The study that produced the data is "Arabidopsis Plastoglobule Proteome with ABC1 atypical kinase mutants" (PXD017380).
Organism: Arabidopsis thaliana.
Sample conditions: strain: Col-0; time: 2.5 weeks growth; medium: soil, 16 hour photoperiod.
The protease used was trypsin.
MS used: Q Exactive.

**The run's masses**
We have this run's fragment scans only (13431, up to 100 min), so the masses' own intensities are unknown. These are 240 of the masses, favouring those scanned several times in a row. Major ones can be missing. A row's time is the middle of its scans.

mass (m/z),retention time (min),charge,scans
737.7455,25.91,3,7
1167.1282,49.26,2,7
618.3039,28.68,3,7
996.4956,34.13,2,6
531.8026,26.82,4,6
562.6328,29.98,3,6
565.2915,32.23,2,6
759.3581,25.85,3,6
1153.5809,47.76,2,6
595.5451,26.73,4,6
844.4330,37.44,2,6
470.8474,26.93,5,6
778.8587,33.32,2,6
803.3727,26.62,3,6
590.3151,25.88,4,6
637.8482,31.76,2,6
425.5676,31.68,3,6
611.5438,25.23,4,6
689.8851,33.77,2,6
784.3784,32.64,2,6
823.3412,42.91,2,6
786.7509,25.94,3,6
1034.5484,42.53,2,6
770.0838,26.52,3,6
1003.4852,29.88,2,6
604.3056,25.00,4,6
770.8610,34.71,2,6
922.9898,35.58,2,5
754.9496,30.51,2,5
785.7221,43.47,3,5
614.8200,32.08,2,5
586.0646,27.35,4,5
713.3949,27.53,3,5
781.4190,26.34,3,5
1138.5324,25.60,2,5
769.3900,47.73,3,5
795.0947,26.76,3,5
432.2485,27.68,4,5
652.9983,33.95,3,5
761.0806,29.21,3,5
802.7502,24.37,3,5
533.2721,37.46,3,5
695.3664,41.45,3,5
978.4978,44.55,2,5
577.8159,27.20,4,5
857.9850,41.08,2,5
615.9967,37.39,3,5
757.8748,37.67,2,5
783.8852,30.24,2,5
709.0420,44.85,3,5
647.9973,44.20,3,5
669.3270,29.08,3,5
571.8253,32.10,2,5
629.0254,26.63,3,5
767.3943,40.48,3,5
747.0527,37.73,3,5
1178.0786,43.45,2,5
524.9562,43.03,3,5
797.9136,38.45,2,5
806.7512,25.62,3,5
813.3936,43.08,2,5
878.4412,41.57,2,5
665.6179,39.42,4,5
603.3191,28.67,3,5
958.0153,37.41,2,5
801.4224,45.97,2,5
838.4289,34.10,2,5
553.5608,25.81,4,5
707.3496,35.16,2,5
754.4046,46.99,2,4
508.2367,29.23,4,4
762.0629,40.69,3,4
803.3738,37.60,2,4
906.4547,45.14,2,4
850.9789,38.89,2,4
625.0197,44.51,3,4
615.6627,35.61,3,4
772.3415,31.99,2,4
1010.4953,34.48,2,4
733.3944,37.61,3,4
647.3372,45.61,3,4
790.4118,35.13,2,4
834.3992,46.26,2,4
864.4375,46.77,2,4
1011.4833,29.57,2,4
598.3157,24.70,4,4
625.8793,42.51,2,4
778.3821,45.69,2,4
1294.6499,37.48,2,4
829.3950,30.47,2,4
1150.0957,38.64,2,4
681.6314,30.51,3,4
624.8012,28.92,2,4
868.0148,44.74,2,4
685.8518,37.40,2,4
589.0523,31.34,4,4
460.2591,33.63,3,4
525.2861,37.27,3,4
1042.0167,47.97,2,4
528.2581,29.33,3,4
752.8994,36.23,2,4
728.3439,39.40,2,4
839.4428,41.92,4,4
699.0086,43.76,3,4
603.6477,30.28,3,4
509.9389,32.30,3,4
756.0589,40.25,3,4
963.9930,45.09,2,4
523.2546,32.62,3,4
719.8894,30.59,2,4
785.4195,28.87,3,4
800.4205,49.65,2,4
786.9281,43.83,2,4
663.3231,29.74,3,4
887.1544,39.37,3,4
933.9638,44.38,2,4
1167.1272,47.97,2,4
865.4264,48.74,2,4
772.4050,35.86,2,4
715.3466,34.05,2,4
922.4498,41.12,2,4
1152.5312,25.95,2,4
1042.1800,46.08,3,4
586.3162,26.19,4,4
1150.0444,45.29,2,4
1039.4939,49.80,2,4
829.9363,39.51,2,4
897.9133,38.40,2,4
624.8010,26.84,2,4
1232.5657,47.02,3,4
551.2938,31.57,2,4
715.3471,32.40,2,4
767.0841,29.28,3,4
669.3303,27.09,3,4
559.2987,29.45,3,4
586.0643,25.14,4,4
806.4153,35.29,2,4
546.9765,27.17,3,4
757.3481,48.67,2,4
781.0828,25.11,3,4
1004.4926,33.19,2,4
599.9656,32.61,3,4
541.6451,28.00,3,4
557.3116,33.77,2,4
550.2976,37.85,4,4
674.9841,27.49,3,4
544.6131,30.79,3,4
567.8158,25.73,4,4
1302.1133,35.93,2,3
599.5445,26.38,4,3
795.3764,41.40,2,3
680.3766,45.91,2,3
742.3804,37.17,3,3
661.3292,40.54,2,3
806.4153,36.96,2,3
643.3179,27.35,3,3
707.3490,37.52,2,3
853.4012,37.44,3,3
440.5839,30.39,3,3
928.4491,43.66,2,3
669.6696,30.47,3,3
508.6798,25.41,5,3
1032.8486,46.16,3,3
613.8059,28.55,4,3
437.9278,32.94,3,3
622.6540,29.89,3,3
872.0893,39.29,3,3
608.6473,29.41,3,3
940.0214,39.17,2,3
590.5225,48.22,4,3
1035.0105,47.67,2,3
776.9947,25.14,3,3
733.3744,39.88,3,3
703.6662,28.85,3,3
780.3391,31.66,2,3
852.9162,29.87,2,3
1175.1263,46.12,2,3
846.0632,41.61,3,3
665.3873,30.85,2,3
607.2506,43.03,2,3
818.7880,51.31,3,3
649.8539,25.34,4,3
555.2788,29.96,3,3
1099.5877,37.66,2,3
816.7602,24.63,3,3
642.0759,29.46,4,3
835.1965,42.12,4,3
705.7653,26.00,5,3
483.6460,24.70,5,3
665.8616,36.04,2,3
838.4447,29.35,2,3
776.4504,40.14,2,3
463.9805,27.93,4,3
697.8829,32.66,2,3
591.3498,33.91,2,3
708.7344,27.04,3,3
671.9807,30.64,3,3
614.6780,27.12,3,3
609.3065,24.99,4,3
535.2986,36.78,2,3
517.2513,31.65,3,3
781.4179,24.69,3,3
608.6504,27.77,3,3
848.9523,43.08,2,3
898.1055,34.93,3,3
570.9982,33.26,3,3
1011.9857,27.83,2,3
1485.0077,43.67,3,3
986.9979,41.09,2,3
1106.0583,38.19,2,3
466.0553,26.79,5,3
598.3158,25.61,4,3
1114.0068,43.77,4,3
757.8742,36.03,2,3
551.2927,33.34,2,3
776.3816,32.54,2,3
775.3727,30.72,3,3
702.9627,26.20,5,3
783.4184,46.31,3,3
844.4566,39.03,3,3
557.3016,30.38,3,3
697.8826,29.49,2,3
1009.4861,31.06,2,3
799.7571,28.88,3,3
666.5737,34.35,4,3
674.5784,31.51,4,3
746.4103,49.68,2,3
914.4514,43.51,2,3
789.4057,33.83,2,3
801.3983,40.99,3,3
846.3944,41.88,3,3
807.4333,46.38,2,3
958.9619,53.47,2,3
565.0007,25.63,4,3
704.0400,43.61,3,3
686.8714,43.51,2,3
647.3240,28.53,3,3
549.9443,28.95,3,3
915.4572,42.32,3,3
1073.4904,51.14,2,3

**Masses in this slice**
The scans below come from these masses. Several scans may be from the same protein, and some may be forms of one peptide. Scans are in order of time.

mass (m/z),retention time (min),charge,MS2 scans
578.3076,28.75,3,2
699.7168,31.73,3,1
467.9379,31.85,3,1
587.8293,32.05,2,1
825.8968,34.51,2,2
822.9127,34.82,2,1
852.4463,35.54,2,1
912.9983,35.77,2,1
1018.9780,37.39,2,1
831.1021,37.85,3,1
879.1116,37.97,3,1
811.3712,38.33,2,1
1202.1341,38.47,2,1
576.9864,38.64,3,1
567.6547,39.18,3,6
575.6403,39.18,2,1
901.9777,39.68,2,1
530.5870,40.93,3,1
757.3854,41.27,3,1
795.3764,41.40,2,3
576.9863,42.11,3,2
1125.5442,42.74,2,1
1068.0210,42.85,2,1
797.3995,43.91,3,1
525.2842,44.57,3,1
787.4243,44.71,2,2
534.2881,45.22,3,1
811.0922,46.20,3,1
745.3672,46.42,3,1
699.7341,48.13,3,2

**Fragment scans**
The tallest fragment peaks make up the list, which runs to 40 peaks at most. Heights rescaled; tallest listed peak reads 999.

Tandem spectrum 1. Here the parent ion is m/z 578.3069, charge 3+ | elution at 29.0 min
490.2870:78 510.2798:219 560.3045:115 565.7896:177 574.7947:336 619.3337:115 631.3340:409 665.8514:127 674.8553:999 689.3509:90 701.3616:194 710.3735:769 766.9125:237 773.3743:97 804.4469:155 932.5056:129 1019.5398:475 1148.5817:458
Peak labels: y11++ 674.8553 | y12++ 710.3735 | y8+ 1019.5398 | y9+ 1148.5817 | y10++ 631.3340 | y9++ 574.7947 | y13++ 766.9125 | y8++ 510.2798 | y12-H2O++ 701.3616 | y9-H2O++ 565.7896 | y6+ 804.4469 | y7+ 932.5056 | y11-H2O++ 665.8514 | y5+ 619.3337 | y4+ 490.2870
Proposed peptide: EALASLESQK(+57.02)EETIK (85%)
From: AT4g32260/F10M6_100 (PDE334, Q42139)

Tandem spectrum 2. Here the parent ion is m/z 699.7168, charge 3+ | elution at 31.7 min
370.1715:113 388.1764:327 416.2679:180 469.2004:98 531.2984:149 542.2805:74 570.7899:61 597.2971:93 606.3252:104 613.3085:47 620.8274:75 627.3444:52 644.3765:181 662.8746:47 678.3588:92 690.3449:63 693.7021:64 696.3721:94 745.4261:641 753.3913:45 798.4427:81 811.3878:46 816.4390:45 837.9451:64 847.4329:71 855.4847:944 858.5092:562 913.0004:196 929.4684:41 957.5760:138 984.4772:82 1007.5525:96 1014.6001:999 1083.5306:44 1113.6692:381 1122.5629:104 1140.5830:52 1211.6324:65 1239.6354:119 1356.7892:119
Peak labels: y9+ 1014.6001 | y15++ 855.4847 | y6+ 745.4261 | y7+ 858.5092 | y10+ 1113.6692 | y16++ 913.0004 | y5+ 644.3765 | y3+ 416.2679 | y4+ 531.2984 | y8+ 957.5760 | b12+ 1239.6354 | y12+ 1356.7892 | b4-H2O+ 370.1715 | b11-H2O+ 1122.5629 | int PQQDKV 696.3721 | b9+ 984.4772 | y14-NH3++ 798.4427 | b10++ 542.2805 | b11++ 570.7899 | b11+ 1140.5830 | y5-NH3+ 627.3444
Proposed peptide: GSKDPQQDKVGVITIDQLR (99%)
From: Large ribosomal subunit protein uL11c (RPL11, Q9MAP3)

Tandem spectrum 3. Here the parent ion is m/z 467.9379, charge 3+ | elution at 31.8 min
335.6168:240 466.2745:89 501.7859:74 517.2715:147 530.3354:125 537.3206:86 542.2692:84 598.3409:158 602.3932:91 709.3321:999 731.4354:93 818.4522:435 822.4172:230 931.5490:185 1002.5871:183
Peak labels: y7+ 818.4522 | y8+ 931.5490 | y9+ 1002.5871 | y6+ 731.4354 | y5+ 602.3932 | y8++ 466.2745 | y10++ 537.3206 | y9++ 501.7859
Proposed peptide: SQIAALSEDIVKK (99%)
From: AT4g32260/F10M6_100 (PDE334, Q42139)

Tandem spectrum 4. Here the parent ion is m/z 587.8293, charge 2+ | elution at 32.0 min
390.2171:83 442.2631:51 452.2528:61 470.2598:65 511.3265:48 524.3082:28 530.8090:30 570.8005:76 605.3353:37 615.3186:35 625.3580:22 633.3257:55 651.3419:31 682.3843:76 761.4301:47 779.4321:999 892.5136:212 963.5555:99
Peak labels: y7+ 779.4321 | y8+ 892.5136 | y9+ 963.5555 | y7++ 390.2171 | y6+ 682.3843 | int PGTTL 470.2598 | b7-H2O+ 633.3257 | y7-H2O+ 761.4301 | b7+ 651.3419 | y10++ 530.8090 | y4+ 524.3082 | y5+ 625.3580
Proposed peptide: NPALPGTTLYK (99%)
From: Protein RESISTANCE TO PHYTOPHTHORA 1, chloroplastic (RPH1, Q9ZU82)

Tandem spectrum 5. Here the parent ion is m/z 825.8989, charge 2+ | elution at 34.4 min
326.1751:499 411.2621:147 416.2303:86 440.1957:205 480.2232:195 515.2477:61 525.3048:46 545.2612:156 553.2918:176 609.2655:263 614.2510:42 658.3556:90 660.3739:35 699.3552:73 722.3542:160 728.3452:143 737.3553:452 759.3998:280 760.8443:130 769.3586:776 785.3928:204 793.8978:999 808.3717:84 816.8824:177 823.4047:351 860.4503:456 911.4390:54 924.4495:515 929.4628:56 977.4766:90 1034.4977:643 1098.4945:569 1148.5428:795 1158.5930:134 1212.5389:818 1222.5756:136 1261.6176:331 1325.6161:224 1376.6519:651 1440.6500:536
Peak labels: p-CH4SO++ 793.8978 | y10+ 1212.5389 | y10-CH4SO+ 1148.5428 | y13++ 769.3586 | y12-CH4SO+ 1376.6519 | y9-CH4SO+ 1034.4977 | y9+ 1098.4945 | y12+ 1440.6500 | y8+ 924.4495 | b3+ 326.1751 | y8-CH4SO+ 860.4503 | y13-CH4SO++ 737.3553 | y7+ 823.4047 | y11-CH4SO+ 1261.6176 | y7-CH4SO+ 759.3998 | y5+ 609.2655 | y11+ 1325.6161 | y4+ 480.2232 | p-H2O++ 816.8824 | b5+ 553.2918 | y6+ 722.3542 | y13-NH3++ 760.8443 | y6-CH4SO+ 658.3556 | b8-H2O+ 911.4390 | a5+ 525.3048
Proposed peptide: LPDLNC(+71.04)TTIESAM(+15.99)R (90%)
From: Large ribosomal subunit protein uL11c (RPL11, Q9MAP3)

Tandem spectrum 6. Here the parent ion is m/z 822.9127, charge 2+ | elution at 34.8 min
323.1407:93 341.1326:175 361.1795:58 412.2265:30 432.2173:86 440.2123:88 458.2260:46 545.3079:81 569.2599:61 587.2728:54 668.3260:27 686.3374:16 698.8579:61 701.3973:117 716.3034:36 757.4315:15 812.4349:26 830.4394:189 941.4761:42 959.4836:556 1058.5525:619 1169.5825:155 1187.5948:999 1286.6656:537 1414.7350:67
Peak labels: y10+ 1187.5948 | y9+ 1058.5525 | y8+ 959.4836 | y11+ 1286.6656 | y7+ 830.4394 | y10-H2O+ 1169.5825 | y6+ 701.3973 | b4-H2O+ 440.2123 | y4+ 432.2173 | y5+ 545.3079 | y12+ 1414.7350 | b5-H2O+ 569.2599 | y12-H2O++ 698.8579 | b5+ 587.2728 | b4+ 458.2260 | y8-H2O+ 941.4761 | b6-H2O+ 668.3260 | y7-H2O+ 812.4349 | b6+ 686.3374
Proposed peptide: ETQVEVEEK(+27.99)LAEGR (90%)
From: AT4g32260/F10M6_100 (PDE334, Q42139)

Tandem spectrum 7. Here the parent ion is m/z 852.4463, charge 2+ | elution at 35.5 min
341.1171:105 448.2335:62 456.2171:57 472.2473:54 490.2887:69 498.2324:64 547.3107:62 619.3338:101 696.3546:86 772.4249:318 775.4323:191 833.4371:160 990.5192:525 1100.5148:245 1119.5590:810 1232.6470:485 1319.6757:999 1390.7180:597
Against scan 1, this peptide measures about 29.02 Da lighter. Recurring here: that scan's y4+ and y5+. Shifted by that mass: that scan's y6+ to 775.4323, y8+ to 990.5192, y9+ to 1119.5590.
Peak labels: y11+ 1319.6757 | y9+ 1119.5590 | y12+ 1390.7180 | y8+ 990.5192 | y10+ 1232.6470 | y6+ 775.4323 | y5+ 619.3338 | b7-H2O+ 696.3546 | y4+ 490.2887 | b5+ 472.2473
Proposed peptide: EALASLESQK(+27.99)EETIK (90%)
From: AT4g32260/F10M6_100 (PDE334, Q42139)

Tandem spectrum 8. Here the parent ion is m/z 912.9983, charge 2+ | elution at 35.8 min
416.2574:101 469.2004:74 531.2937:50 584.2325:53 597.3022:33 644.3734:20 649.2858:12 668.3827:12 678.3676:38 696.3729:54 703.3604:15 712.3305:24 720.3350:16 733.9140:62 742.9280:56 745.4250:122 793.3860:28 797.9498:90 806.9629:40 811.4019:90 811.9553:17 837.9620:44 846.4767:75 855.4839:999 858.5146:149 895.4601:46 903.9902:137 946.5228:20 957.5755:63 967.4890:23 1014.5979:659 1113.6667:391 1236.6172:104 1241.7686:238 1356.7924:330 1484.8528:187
Against scan 2, the neutral mass is about 272.15 Da lighter. The peaks in common include that scan's y5+, y6+, y7+, y8+, y9+, y10+, y12+ and y15++. Moved by the same mass: that scan's b9+ to 712.3305 (b6+ here), b12+ to 967.4890 (b9+ here).
Peak labels: y15++ 855.4839 | y9+ 1014.5979 | y10+ 1113.6667 | y12+ 1356.7924 | y11+ 1241.7686 | y13+ 1484.8528 | y7+ 858.5146 | p-H2O++ 903.9902 | y6+ 745.4250 | y3+ 416.2574 | b7+ 811.4019 | y14-H2O++ 797.9498 | y15-H2O++ 846.4767 | b4+ 469.2004 | y8+ 957.5755 | y13-H2O++ 733.9140 | y13++ 742.9280 | b13-H2O++ 696.3729 | b5+ 584.2325 | y4+ 531.2937 | y14++ 806.9629 | int PQQDK 597.3022 | b7-H2O+ 793.3860 | b6+ 712.3305 | b9+ 967.4890 | y5+ 644.3734
Proposed peptide: DPQQDKVGVITIDQLR (99%)
From: Large ribosomal subunit protein uL11c (RPL11, Q9MAP3)

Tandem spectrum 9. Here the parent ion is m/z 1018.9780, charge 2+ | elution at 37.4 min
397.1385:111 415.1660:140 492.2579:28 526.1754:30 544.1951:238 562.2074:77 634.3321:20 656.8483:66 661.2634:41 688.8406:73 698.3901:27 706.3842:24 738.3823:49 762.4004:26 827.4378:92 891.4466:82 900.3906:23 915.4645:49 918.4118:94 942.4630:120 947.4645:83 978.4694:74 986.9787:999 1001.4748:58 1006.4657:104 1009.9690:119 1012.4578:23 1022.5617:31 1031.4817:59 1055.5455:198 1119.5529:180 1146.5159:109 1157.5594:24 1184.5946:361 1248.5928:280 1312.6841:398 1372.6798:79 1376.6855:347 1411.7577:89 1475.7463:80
Peak labels: p-CH4SO++ 986.9787 | y12-CH4SO+ 1312.6841 | y11-CH4SO+ 1184.5946 | y12+ 1376.6855 | y11+ 1248.5928 | b5-H2O+ 544.1951 | y10-CH4SO+ 1055.5455 | y10+ 1119.5529 | y9-CH4SO+ 942.4630 | p-H2O++ 1009.9690 | b10+ 1146.5159 | y9+ 1006.4657 | b8+ 918.4118 | y8-CH4SO+ 827.4378 | y13-CH4SO+ 1411.7577 | y17++ 947.4645 | y8+ 891.4466 | y13+ 1475.7463 | b5+ 562.2074 | y12++ 688.8406 | y12-CH4SO++ 656.8483 | b9+ 1031.4817 | y13++ 738.3823 | y17-CH4SO++ 915.4645 | b6+ 661.2634 | y4+ 492.2579 | y7-CH4SO+ 698.3901 | y7+ 762.4004 | y13-CH4SO++ 706.3842 | b8-H2O+ 900.3906 | y6+ 634.3321
Proposed peptide: (+27.99)-DTSTEVKELDEQAAAVM(+15.99)R (70%); alternatively DTS(+27.99)TEVKELDEQAAAVM(+15.99)R (10%)
From: AT4g32260/F10M6_100 (PDE334, Q42139), if the peptide is right

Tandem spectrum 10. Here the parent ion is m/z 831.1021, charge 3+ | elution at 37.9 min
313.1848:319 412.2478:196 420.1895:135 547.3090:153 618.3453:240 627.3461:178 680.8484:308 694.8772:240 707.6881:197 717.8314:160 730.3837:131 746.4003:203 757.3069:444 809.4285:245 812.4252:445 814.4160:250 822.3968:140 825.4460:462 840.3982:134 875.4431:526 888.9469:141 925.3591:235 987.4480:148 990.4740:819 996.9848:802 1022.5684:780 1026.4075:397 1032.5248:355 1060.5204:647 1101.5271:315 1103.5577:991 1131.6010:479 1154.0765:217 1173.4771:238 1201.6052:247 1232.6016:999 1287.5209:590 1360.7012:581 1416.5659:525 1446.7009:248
Peak labels: y11+ 1232.6016 | y10+ 1103.5577 | y9+ 990.4740 | y18++ 996.9848 | y12+ 1360.7012 | y8+ 875.4431 | b11+ 1131.6010 | b10+ 1032.5248 | y12++ 680.8484 | y6+ 618.3453 | b13++ 694.8772 | y21++ 1154.0765 | y7+ 746.4003 | y5+ 547.3090 | y16++ 888.9469 | y13++ 730.3837
Proposed peptide: LASVKDTSTEVKELDEQAAAVMR (99%)
From: AT4g32260/F10M6_100 (PDE334, Q42139)

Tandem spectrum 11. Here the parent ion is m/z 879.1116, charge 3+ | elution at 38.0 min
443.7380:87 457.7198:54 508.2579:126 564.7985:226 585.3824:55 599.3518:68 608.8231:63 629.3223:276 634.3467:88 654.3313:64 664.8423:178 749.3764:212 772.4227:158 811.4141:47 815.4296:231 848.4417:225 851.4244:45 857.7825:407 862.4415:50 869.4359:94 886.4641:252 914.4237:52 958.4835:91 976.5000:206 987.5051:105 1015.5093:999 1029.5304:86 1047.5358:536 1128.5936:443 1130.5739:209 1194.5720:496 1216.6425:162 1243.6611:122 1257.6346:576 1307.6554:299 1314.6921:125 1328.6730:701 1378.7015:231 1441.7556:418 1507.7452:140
Peak labels: b9+ 1015.5093 | b12+ 1328.6730 | b11+ 1257.6346 | y9+ 1047.5358 | y10+ 1194.5720 | b10+ 1128.5936 | b13+ 1441.7556 | p-CH4SO+++ 857.7825 | y11+ 1307.6554 | b11++ 629.3223 | b8+ 886.4641 | b7+ 815.4296 | y12+ 1378.7015 | b10++ 564.7985 | y7+ 848.4417 | y6+ 749.3764 | y10-CH4SO+ 1130.5739 | y8+ 976.5000 | b12++ 664.8423 | y13+ 1507.7452 | b9++ 508.2579 | y12-CH4SO+ 1314.6921 | y11-CH4SO+ 1243.6611 | b8-NH3+ 869.4359 | y8-H2O+ 958.4835 | y5+ 634.3467 | b8++ 443.7380 | y9-H2O+ 1029.5304 | b5+ 599.3518 | y11++ 654.3313
Proposed peptide: RLESLSEAELEALM(+15.99)AQVDEEKTK (99%)
From: hypothetical protein (AT9943_LOCUS11343, A0A7G2EMF1)

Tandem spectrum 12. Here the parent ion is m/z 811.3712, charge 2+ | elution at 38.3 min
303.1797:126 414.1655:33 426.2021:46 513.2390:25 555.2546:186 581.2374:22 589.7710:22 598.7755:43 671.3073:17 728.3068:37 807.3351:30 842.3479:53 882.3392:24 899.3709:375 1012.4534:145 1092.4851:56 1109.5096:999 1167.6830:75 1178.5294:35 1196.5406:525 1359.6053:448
Peak labels: y9+ 1109.5096 | y10+ 1196.5406 | y11+ 1359.6053 | y7+ 899.3709 | y9++ 555.2546 | y8+ 1012.4534 | y2+ 303.1797 | y9-NH3+ 1092.4851 | y6+ 842.3479 | b3+ 426.2021 | y10++ 598.7755 | y5+ 728.3068 | y10-H2O+ 1178.5294 | int YYS 414.1655 | b4+ 513.2390 | y7-NH3+ 882.3392 | y10-H2O++ 589.7710 | y4+ 581.2374 | y11-H2O++ 671.3073
Proposed peptide: VYYSPLGNFM(+31.99)DQR (85%)
From: AT4g32260/F10M6_100 (PDE334, Q42139)

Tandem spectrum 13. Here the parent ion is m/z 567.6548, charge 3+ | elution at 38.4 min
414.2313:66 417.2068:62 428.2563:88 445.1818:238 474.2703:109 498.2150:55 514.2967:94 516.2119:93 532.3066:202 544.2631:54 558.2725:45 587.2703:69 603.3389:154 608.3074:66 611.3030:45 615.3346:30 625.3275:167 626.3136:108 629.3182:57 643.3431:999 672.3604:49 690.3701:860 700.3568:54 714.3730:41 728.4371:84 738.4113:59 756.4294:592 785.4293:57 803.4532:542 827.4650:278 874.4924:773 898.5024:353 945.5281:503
Peak labels: b6+ 643.3431 | y6+ 690.3701 | y8+ 874.4924 | b7+ 756.4294 | y7+ 803.4532 | y9+ 945.5281 | b9+ 898.5024 | b8+ 827.4650 | b6-H2O+ 625.3275 | y5+ 603.3389 | b6-NH3+ 626.3136 | b4+ 428.2563 | a7+ 728.4371 | b7-H2O+ 738.4113 | y6-H2O+ 672.3604
Proposed peptide: KALDSQIAALSEDIVK (90%)
From: AT4g32260/F10M6_100 (PDE334, Q42139)

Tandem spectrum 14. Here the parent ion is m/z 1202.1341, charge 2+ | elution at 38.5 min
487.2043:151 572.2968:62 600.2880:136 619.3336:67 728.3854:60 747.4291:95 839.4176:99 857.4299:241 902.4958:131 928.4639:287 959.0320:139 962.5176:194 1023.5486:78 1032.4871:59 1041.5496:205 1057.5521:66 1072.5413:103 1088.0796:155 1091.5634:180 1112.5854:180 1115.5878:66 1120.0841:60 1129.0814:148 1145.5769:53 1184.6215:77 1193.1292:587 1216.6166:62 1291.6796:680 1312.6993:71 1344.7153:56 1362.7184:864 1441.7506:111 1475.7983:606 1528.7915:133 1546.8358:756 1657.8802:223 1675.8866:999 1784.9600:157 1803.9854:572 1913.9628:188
Peak labels: y15+ 1675.8866 | y12+ 1362.7184 | y14+ 1546.8358 | y11+ 1291.6796 | y13+ 1475.7983 | p-H2O++ 1193.1292 | y16+ 1803.9854 | b8+ 928.4639 | b7+ 857.4299 | y15-H2O+ 1657.8802 | b9+ 1041.5496 | y8+ 962.5176 | b17+ 1913.9628 | y9+ 1091.5634 | b10+ 1112.5854 | b16+ 1784.9600 | y19++ 1088.0796 | b4+ 487.2043 | b20++ 1129.0814 | y17++ 959.0320 | b5+ 600.2880 | b14+ 1528.7915 | y16++ 902.4958 | b13+ 1441.7506 | b19++ 1072.5413 | b7-H2O+ 839.4176 | y6+ 747.4291 | y18++ 1023.5486 | b12+ 1312.6993 | y5+ 619.3336 | a5+ 572.2968 | b6+ 728.3854 | b20-H2O++ 1120.0841 | y12-H2O+ 1344.7153
Proposed peptide: VEEELKEALASLESQKEETIK (99%)
From: AT4g32260/F10M6_100 (PDE334, Q42139)

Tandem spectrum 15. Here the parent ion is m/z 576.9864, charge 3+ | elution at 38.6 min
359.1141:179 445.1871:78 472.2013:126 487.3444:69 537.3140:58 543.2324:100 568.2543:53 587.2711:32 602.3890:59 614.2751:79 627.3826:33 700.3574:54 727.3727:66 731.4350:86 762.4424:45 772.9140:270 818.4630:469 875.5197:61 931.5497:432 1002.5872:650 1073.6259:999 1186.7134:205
Relative to scan 3, this peptide measures about 327.15 Da heavier. The peaks in common include that scan's y5+, y6+, y7+, y8+, y9+ and y10++.
Peak labels: y10+ 1073.6259 | y9+ 1002.5872 | y7+ 818.4630 | y8+ 931.5497 | y14++ 772.9140 | y11+ 1186.7134 | y6+ 731.4350 | b7+ 727.3727 | y5+ 602.3890 | y10++ 537.3140
Proposed peptide: ALDS(+27.99)QIAALSEDIVKK (85%)
From: AT4g32260/F10M6_100 (PDE334, Q42139)

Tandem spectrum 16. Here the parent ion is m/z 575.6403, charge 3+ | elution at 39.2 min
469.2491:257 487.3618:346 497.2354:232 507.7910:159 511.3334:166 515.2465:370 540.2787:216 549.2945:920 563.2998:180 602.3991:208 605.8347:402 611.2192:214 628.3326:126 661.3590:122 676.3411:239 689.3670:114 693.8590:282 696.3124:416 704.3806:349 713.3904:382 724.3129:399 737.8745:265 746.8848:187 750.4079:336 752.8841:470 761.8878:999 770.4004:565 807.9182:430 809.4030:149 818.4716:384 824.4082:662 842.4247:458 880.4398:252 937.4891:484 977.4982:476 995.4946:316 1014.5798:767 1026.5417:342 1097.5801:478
Peak labels: y14-H2O++ 761.8878 | y10++ 549.2945 | y7-H2O+ 824.4082 | b8+ 770.4004 | y8-H2O+ 937.4891 | y10+ 1097.5801 | y7+ 842.4247 | y11++ 605.8347 | y13++ 713.3904 | b5+ 515.2465 | y13-H2O++ 704.3806 | y4+ 487.3618 | y9+ 1026.5417 | y8-H2O++ 469.2491 | b5-H2O+ 497.2354 | y5+ 602.3991 | b6+ 628.3326 | y12-NH3++ 661.3590
Proposed peptide: ALDSQIAALSEDIVKK, carrying an aluminium ion in place of three protons (+23.958 Da) at an undetermined site (90%)
From: AT4g32260/F10M6_100 (PDE334, Q42139)

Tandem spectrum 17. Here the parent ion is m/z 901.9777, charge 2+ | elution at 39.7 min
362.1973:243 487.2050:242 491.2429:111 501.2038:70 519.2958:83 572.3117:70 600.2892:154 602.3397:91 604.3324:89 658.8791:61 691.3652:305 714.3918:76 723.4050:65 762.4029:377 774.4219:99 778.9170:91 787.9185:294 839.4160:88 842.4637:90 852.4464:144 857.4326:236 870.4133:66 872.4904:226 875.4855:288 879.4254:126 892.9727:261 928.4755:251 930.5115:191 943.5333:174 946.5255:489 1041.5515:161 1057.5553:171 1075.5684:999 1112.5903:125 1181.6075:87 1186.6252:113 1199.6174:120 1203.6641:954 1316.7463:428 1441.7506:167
Relative to scan 14, this peptide measures about 600.31 Da lighter. Shared peaks include scan 14's b4+, b5+, b7+, b8+, b9+, b10+ and b13+. Shifted by that mass: that scan's y9+ to 491.2429 (y4+ here), y11+ to 691.3652 (y6+ here), y12+ to 762.4029 (y7+ here), y13+ to 875.4855 (y8+ here), y14+ to 946.5255 (y9+ here).
Peak labels: y10+ 1075.5684 | y11+ 1203.6641 | y9+ 946.5255 | y12+ 1316.7463 | y7+ 762.4029 | y6+ 691.3652 | y14++ 787.9185 | y8+ 875.4855 | p-H2O++ 892.9727 | b8+ 928.4755 | b4+ 487.2050 | b7+ 857.4326 | y10-H2O+ 1057.5553 | b13+ 1441.7506 | b9+ 1041.5515 | b5+ 600.2892 | y15++ 852.4464 | b10+ 1112.5903 | b11+ 1199.6174 | y11-NH3+ 1186.6252 | y4+ 491.2429 | y11++ 602.3397 | y14-H2O++ 778.9170 | y5+ 604.3324 | b7-H2O+ 839.4160 | b11-H2O+ 1181.6075 | y13-H2O++ 714.3918 | y13++ 723.4050 | y12++ 658.8791
Proposed peptide: VEEELKEALASLESQK (99%)
From: AT4g32260/F10M6_100 (PDE334, Q42139)

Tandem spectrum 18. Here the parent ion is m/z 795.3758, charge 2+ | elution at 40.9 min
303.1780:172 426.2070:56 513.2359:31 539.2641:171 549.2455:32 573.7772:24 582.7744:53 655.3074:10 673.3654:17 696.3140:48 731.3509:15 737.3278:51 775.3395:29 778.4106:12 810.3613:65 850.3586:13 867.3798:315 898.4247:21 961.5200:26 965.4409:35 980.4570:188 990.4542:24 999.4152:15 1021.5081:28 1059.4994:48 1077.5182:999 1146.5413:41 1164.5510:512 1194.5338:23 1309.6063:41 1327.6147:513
Relative to scan 12, this peptide measures about 31.99 Da lighter. The peaks in common include that scan's b3+, b4+ and y2+. Shifted by that mass: that scan's y4+ to 549.2455, y5+ to 696.3140, y6+ to 810.3613, y7+ to 867.3798, y8+ to 980.4570.
Peak labels: y9+ 1077.5182 | y11+ 1327.6147 | y10+ 1164.5510 | y7+ 867.3798 | y8+ 980.4570 | y2+ 303.1780 | y9++ 539.2641 | y6+ 810.3613 | b3+ 426.2070 | y10++ 582.7744 | y12-NH3++ 737.3278 | y9-H2O+ 1059.4994 | y5+ 696.3140 | y11-H2O+ 1309.6063 | y10-H2O+ 1146.5413 | y4+ 549.2455 | b4+ 513.2359 | y10-H2O++ 573.7772 | y7-NH3+ 850.3586 | y11-H2O++ 655.3074
Proposed peptide: VYYSPLGNFMDQR (99%)
From: AT4g32260/F10M6_100 (PDE334, Q42139)

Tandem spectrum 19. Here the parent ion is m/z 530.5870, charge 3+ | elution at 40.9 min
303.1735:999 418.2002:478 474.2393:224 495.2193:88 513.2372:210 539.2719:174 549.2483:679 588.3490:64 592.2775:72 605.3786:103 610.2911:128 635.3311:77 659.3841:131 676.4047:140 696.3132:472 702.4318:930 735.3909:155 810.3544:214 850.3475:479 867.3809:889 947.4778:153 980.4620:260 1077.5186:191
Same neutral mass as scan 18, at another charge and at about the same time. Recurring here: that scan's b4+, y2+, y4+, y5+, y6+, y7+, y8+ and y9+.
Peak labels: y2+ 303.1735 | y7+ 867.3809 | y4+ 549.2483 | y7-NH3+ 850.3475 | y3+ 418.2002 | y5+ 696.3132 | y8+ 980.4620 | y6+ 810.3544 | b4+ 513.2372 | y9+ 1077.5186 | b5+ 610.2911 | b4-H2O+ 495.2193 | b5-H2O+ 592.2775
Proposed peptide: VYYSPLGNFMDQR (99%)
From: AT4g32260/F10M6_100 (PDE334, Q42139)

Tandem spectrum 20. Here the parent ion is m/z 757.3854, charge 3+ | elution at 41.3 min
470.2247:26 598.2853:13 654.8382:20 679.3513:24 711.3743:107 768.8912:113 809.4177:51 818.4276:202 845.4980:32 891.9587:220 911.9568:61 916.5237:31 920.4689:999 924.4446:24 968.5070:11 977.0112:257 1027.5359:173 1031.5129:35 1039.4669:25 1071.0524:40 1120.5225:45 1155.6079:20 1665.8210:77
Peak labels: y15++ 920.4689 | y16++ 977.0112 | y14++ 891.9587 | y13++ 818.4276 | y17++ 1027.5359 | y12++ 768.8912 | y11++ 711.3743 | y15-NH3++ 911.9568 | y6+ 809.4177 | y18++ 1071.0524 | b5-H2O+ 470.2247 | y8+ 1039.4669 | y7+ 924.4446 | y10++ 654.8382 | y9++ 598.2853 | y16-NH3++ 968.5070
Proposed peptide: ESTLGFVDLLRDDYVEKDR (99%)
From: Ribulose bisphosphate carboxylase large chain (rbcL, O03042)

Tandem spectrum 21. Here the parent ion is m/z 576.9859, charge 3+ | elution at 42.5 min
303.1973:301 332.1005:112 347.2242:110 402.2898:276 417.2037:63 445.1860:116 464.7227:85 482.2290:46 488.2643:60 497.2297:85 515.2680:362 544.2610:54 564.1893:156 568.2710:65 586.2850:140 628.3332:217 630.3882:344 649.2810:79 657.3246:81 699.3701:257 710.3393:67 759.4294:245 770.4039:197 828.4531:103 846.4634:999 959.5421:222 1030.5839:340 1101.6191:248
Peak labels: y7+ 846.4634 | y5+ 630.3882 | y9+ 1030.5839 | b7+ 699.3701 | y10+ 1101.6191 | y6+ 759.4294 | y8+ 959.5421 | b6+ 628.3332 | b8+ 770.4039 | y7-H2O+ 828.4531 | b5-H2O+ 497.2297
Proposed peptide: ALDSQIAALSEDIVK(+27.99)K (40%)
From: AT4g32260/F10M6_100 (PDE334, Q42139), if the peptide is right

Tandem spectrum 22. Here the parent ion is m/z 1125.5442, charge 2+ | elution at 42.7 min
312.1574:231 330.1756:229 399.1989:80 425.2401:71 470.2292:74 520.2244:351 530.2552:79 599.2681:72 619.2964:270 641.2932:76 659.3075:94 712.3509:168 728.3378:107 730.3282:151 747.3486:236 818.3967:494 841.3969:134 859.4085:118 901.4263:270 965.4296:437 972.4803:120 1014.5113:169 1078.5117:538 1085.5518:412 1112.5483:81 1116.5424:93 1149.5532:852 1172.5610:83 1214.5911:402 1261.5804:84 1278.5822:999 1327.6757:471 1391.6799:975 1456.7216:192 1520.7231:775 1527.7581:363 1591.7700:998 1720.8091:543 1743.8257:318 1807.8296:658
Peak labels: y11+ 1278.5822 | y14+ 1591.7700 | y12+ 1391.6799 | y10+ 1149.5532 | y13+ 1520.7231 | y16+ 1807.8296 | y15+ 1720.8091 | y9+ 1078.5117 | y7+ 818.3967 | y12-CH4SO+ 1327.6757 | y8+ 965.4296 | y10-CH4SO+ 1085.5518 | y11-CH4SO+ 1214.5911 | y14-CH4SO+ 1527.7581 | y4+ 520.2244 | y16-CH4SO+ 1743.8257 | y5+ 619.2964 | y8-CH4SO+ 901.4263 | y6+ 747.3486 | b3-H2O+ 312.1574 | y13-CH4SO+ 1456.7216 | y9-CH4SO+ 1014.5113 | b7-H2O+ 712.3509 | y6-NH3+ 730.3282 | b8-H2O+ 841.3969 | b9+ 972.4803 | b8+ 859.4085 | p-H2O++ 1116.5424 | y11-NH3+ 1261.5804 | b11+ 1172.5610 | b4-H2O+ 425.2401
Proposed peptide: LESLSEAELEALM(+15.99)AQVDEEK (99%)
From: hypothetical protein (AT9943_LOCUS11343, A0A7G2EMF1)

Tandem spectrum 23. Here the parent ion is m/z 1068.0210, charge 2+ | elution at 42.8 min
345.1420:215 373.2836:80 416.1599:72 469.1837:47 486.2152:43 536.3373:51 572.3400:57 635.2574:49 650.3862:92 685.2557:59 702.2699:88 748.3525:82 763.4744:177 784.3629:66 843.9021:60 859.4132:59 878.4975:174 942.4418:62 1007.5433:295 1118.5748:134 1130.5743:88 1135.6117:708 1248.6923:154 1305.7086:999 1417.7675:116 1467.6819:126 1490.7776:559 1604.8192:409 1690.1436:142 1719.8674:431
Peak labels: y11+ 1305.7086 | y9+ 1135.6117 | y13+ 1490.7776 | y15+ 1719.8674 | y14+ 1604.8192 | y8+ 1007.5433 | b3+ 345.1420 | y6+ 763.4744 | y7+ 878.4975 | y10+ 1248.6923 | y9-NH3+ 1118.5748 | y5+ 650.3862 | b7+ 702.2699 | y3+ 373.2836 | b7-NH3+ 685.2557 | y4+ 536.3373
Proposed peptide: SEQADNGQGIQEDLNYLLK (99%)
From: hypothetical protein (At3g15900, A0A384LLN1)

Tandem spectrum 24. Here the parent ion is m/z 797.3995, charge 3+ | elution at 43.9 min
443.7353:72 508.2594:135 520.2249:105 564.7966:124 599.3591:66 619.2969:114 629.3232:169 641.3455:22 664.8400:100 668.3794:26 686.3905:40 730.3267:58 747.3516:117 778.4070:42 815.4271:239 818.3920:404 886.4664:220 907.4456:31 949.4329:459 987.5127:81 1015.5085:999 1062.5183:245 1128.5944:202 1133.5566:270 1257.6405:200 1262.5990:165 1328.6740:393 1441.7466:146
Compared with scan 22, this peptide measures about 140.10 Da heavier. The peaks in common include scan 22's y4+, y5+, y6+ and y7+.
Peak labels: b9+ 1015.5085 | y8+ 949.4329 | y7+ 818.3920 | b12+ 1328.6740 | y10+ 1133.5566 | y9+ 1062.5183 | b7+ 815.4271 | b8+ 886.4664 | b10+ 1128.5944 | b11+ 1257.6405 | b11++ 629.3232 | y11+ 1262.5990 | b13+ 1441.7466 | b9++ 508.2594 | b10++ 564.7966 | y6+ 747.3516 | y5+ 619.2969 | y4+ 520.2249 | b12++ 664.8400 | a9+ 987.5127 | b8++ 443.7353 | b5+ 599.3591 | y6-NH3+ 730.3267 | b6+ 686.3905 | b6-H2O+ 668.3794
Proposed peptide: RLESLSEAELEALMAQVDEEK (99%)
From: hypothetical protein (AT9943_LOCUS11343, A0A7G2EMF1)

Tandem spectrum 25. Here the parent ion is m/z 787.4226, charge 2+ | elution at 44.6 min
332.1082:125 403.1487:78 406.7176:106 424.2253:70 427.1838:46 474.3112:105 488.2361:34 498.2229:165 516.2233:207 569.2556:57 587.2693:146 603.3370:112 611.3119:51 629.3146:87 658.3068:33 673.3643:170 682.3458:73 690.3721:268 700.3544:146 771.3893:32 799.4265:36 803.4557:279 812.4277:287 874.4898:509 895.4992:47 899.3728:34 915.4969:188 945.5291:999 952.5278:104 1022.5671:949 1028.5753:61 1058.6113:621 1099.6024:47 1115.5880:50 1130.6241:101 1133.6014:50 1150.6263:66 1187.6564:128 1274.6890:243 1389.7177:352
Relative to scan 13, this peptide measures about 127.11 Da lighter. The peaks in common include that scan's y5+, y6+, y7+, y8+ and y9+. Moved by the same mass: scan 13's b7+ to 629.3146 (b6+ here), b8+ to 700.3544 (b7+ here), b9+ to 771.3893 (b8+ here).
Peak labels: y9+ 945.5291 | y10+ 1058.6113 | y8+ 874.4898 | y13+ 1389.7177 | y7+ 803.4557 | y6+ 690.3721 | y12+ 1274.6890 | b5-H2O+ 498.2229 | b7+ 700.3544 | y11+ 1187.6564 | int DSQ(+0.98) 332.1082 | y5+ 603.3370 | b6+ 629.3146 | b7-H2O+ 682.3458 | b6-H2O+ 611.3119 | b8+ 771.3893
Proposed peptide: ALDSQ(+0.98)IAALSEDIVK (99%)
From: AT4g32260/F10M6_100 (PDE334, Q42139)

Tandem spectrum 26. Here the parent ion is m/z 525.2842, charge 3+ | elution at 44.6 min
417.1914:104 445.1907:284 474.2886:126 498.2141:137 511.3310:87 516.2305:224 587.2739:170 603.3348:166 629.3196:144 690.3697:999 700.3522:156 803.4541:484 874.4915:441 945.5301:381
The same neutral mass as scan 25, in a different charge state and at about the same time. The peaks in common include that scan's b6+, b7+, y5+, y6+, y7+, y8+ and y9+.
Peak labels: y6+ 690.3697 | y7+ 803.4541 | y8+ 874.4915 | y9+ 945.5301 | b5+ 516.2305 | y5+ 603.3348 | b7+ 700.3522 | b6+ 629.3196 | b5-H2O+ 498.2141 | y4+ 474.2886
Proposed peptide: ALDSQ(+0.98)IAALSEDIVK (90%)
From: AT4g32260/F10M6_100 (PDE334, Q42139)

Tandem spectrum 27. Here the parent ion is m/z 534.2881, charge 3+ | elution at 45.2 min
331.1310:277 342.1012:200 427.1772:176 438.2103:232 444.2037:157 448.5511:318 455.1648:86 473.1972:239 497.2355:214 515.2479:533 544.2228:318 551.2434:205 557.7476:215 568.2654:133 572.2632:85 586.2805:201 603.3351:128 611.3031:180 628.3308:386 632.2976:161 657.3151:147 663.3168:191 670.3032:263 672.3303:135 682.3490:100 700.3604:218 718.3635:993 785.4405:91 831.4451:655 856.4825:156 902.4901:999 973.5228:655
Peak labels: y8+ 902.4901 | y6+ 718.3635 | y9+ 973.5228 | y7+ 831.4451 | b5+ 515.2479 | b6+ 628.3308 | b5-H2O+ 497.2355 | b6-NH3+ 611.3031 | y5+ 603.3351 | b7-NH3+ 682.3490
Proposed peptide: ALDSQIAALS(+27.99)EDIVK (40%)
From: AT4g32260/F10M6_100 (PDE334, Q42139), if the peptide is right

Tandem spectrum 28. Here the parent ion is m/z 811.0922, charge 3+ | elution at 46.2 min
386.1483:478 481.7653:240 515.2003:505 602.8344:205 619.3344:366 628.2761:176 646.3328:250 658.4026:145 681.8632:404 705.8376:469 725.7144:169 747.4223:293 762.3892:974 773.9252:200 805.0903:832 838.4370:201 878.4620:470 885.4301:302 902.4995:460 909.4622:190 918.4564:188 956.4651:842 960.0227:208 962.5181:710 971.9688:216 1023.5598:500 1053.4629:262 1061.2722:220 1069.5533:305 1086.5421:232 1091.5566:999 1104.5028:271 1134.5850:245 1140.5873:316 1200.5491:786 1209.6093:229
Relative to scan 14, the neutral mass is about 28.00 Da heavier. Recurring here: scan 14's y5+, y6+, y8+, y9+, y16++ and y18++. Shifted by that mass: that scan's b4+ to 515.2003, b5+ to 628.2761, b7+ to 885.4301, b8+ to 956.4651, b9+ to 1069.5533.
Peak labels: y9+ 1091.5566 | b8+ 956.4651 | p-H2O+++ 805.0903 | y8+ 962.5181 | b4+ 515.2003 | y18++ 1023.5598 | b3+ 386.1483 | y16++ 902.4995 | y12++ 681.8632 | y5+ 619.3344 | b10+ 1140.5873 | b9+ 1069.5533 | b7+ 885.4301 | y6+ 747.4223 | y11++ 646.3328 | b20-NH3++ 1134.5850 | y8++ 481.7653 | b19++ 1086.5421 | b11-H2O+ 1209.6093 | y10++ 602.8344 | y15++ 838.4370 | y14++ 773.9252 | b5+ 628.2761
Proposed peptide: (+27.99)-VEEELKEALASLESQKEETIK (60%)
From: AT4g32260/F10M6_100 (PDE334, Q42139), if the peptide is right

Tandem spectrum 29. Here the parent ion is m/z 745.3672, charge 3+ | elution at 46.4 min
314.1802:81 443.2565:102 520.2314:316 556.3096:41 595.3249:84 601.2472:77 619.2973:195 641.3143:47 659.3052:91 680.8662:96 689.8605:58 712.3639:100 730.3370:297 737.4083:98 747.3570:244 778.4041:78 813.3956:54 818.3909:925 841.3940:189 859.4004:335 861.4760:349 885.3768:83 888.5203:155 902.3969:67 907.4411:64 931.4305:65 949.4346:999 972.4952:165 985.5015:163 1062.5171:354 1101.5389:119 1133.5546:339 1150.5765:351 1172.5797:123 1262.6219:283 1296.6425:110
Against scan 22, the neutral mass is about 15.99 Da lighter. Shared peaks include scan 22's b8+, b9+, b11+, y4+, y5+, y6+ and y7+. Moved by the same mass: scan 22's y8+ to 949.4346, y9+ to 1062.5171, y10+ to 1133.5546.
Peak labels: y8+ 949.4346 | y7+ 818.3909 | y9+ 1062.5171 | y10+ 1133.5546 | b8+ 859.4004 | y4+ 520.2314 | y6-NH3+ 730.3370 | y11+ 1262.6219 | y6+ 747.3570 | y5+ 619.2973 | b8-H2O+ 841.3940 | b9+ 972.4952 | b11+ 1172.5797 | b10+ 1101.5389 | b4+ 443.2565 | b7-H2O+ 712.3639 | y8-H2O+ 931.4305 | b6-H2O+ 641.3143
Proposed peptide: LESLSEAELEALMAQVDEEK (99%)
From: hypothetical protein (AT9943_LOCUS11343, A0A7G2EMF1)

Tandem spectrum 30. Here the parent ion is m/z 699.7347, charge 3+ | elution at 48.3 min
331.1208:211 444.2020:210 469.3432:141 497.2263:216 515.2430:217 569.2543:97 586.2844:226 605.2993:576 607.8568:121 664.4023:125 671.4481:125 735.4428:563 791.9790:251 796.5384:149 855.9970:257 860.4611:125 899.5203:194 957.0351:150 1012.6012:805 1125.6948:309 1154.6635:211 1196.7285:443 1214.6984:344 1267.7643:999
Against scan 16, this peptide measures about 372.28 Da heavier. Recurring here: that scan's b5+. Shifted by that mass, divided by the ion's charge: that scan's y7+ to 1214.6984 (y11+ here), y10++ to 735.4428 (y14++ here), y11++ to 791.9790 (y15++ here), y13++ to 899.5203 (y17++ here).
Peak labels: y14++ 735.4428 | y11+ 1214.6984 | y16++ 855.9970 | y15++ 791.9790 | b5+ 515.2430 | b5-H2O+ 497.2263 | y17++ 899.5203 | y18++ 957.0351 | y6+ 671.4481 | y12++ 664.4023 | y11++ 607.8568
Proposed peptide: ALDSQIAALSEDIVKKVLPS (90%)
From: AT4g32260/F10M6_100 (PDE334, Q42139)

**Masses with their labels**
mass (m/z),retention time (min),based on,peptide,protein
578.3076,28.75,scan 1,EALASLESQK(+57.02)EETIK,PDE334
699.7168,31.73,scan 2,GSKDPQQDKVGVITIDQLR,RPL11
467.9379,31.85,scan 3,SQIAALSEDIVKK,PDE334
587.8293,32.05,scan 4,NPALPGTTLYK,RPH1
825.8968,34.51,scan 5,LPDLNC(+71.04)TTIESAM(+15.99)R,RPL11
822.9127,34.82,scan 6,ETQVEVEEK(+27.99)LAEGR,PDE334
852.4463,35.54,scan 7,EALASLESQK(+27.99)EETIK,PDE334
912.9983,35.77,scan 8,DPQQDKVGVITIDQLR,RPL11
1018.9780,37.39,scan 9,(+27.99)-DTSTEVKELDEQAAAVM(+15.99)R (uncertain),"PDE334, if the peptide is right"
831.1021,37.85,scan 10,LASVKDTSTEVKELDEQAAAVMR,PDE334
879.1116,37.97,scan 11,RLESLSEAELEALM(+15.99)AQVDEEKTK,hypothetical protein (A0A7G2EMF1)
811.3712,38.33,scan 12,VYYSPLGNFM(+31.99)DQR,PDE334
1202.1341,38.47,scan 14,VEEELKEALASLESQKEETIK,PDE334
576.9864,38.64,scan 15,ALDS(+27.99)QIAALSEDIVKK,PDE334
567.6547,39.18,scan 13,KALDSQIAALSEDIVK,PDE334
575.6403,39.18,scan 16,ALDSQIAALSEDIVKK with an aluminium ion in place of three protons (+23.958 Da) (unlocalised),PDE334
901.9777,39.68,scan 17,VEEELKEALASLESQK,PDE334
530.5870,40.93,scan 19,VYYSPLGNFMDQR,PDE334
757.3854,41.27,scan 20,ESTLGFVDLLRDDYVEKDR,rbcL
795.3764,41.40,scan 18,VYYSPLGNFMDQR,PDE334
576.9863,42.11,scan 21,ALDSQIAALSEDIVK(+27.99)K (only a guess),"PDE334, if the peptide is right"
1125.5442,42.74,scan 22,LESLSEAELEALM(+15.99)AQVDEEK,hypothetical protein (A0A7G2EMF1)
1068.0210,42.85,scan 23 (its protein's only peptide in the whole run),SEQADNGQGIQEDLNYLLK,hypothetical protein (A0A384LLN1) (rests on one peptide)
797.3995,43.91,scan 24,RLESLSEAELEALMAQVDEEK,hypothetical protein (A0A7G2EMF1)
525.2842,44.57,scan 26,ALDSQ(+0.98)IAALSEDIVK,PDE334
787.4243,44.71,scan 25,ALDSQ(+0.98)IAALSEDIVK,PDE334
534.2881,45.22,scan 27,ALDSQIAALS(+27.99)EDIVK (only a guess),"PDE334, if the peptide is right"
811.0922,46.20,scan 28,(+27.99)-VEEELKEALASLESQKEETIK (uncertain),"PDE334, if the peptide is right"
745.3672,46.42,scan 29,LESLSEAELEALMAQVDEEK,hypothetical protein (A0A7G2EMF1)
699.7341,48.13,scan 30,ALDSQIAALSEDIVKKVLPS,PDE334

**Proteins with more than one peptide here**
- Scans 1, 3, 6, 7, 10, 12, 13, 14, 15, 16, 17, 18, 19, 25, 26 and 30: 11 peptides of AT4g32260/F10M6_100 (PDE334, Q42139). These scans cover residues 105-117, 125-147, 163-176 and 179-219 of its 219 residues. Scans 9, 21, 27 and 28 may belong here too.
- Scans 2, 5 and 8: 3 peptides of Large ribosomal subunit protein uL11c (RPL11, Q9MAP3). These scans cover residues 157-175 and 182-195 of its 222 residues.
- Scans 11, 22, 24 and 29: 3 peptides of hypothetical protein (AT9943_LOCUS11343, A0A7G2EMF1). These scans cover residues 521-543 of its 545 residues.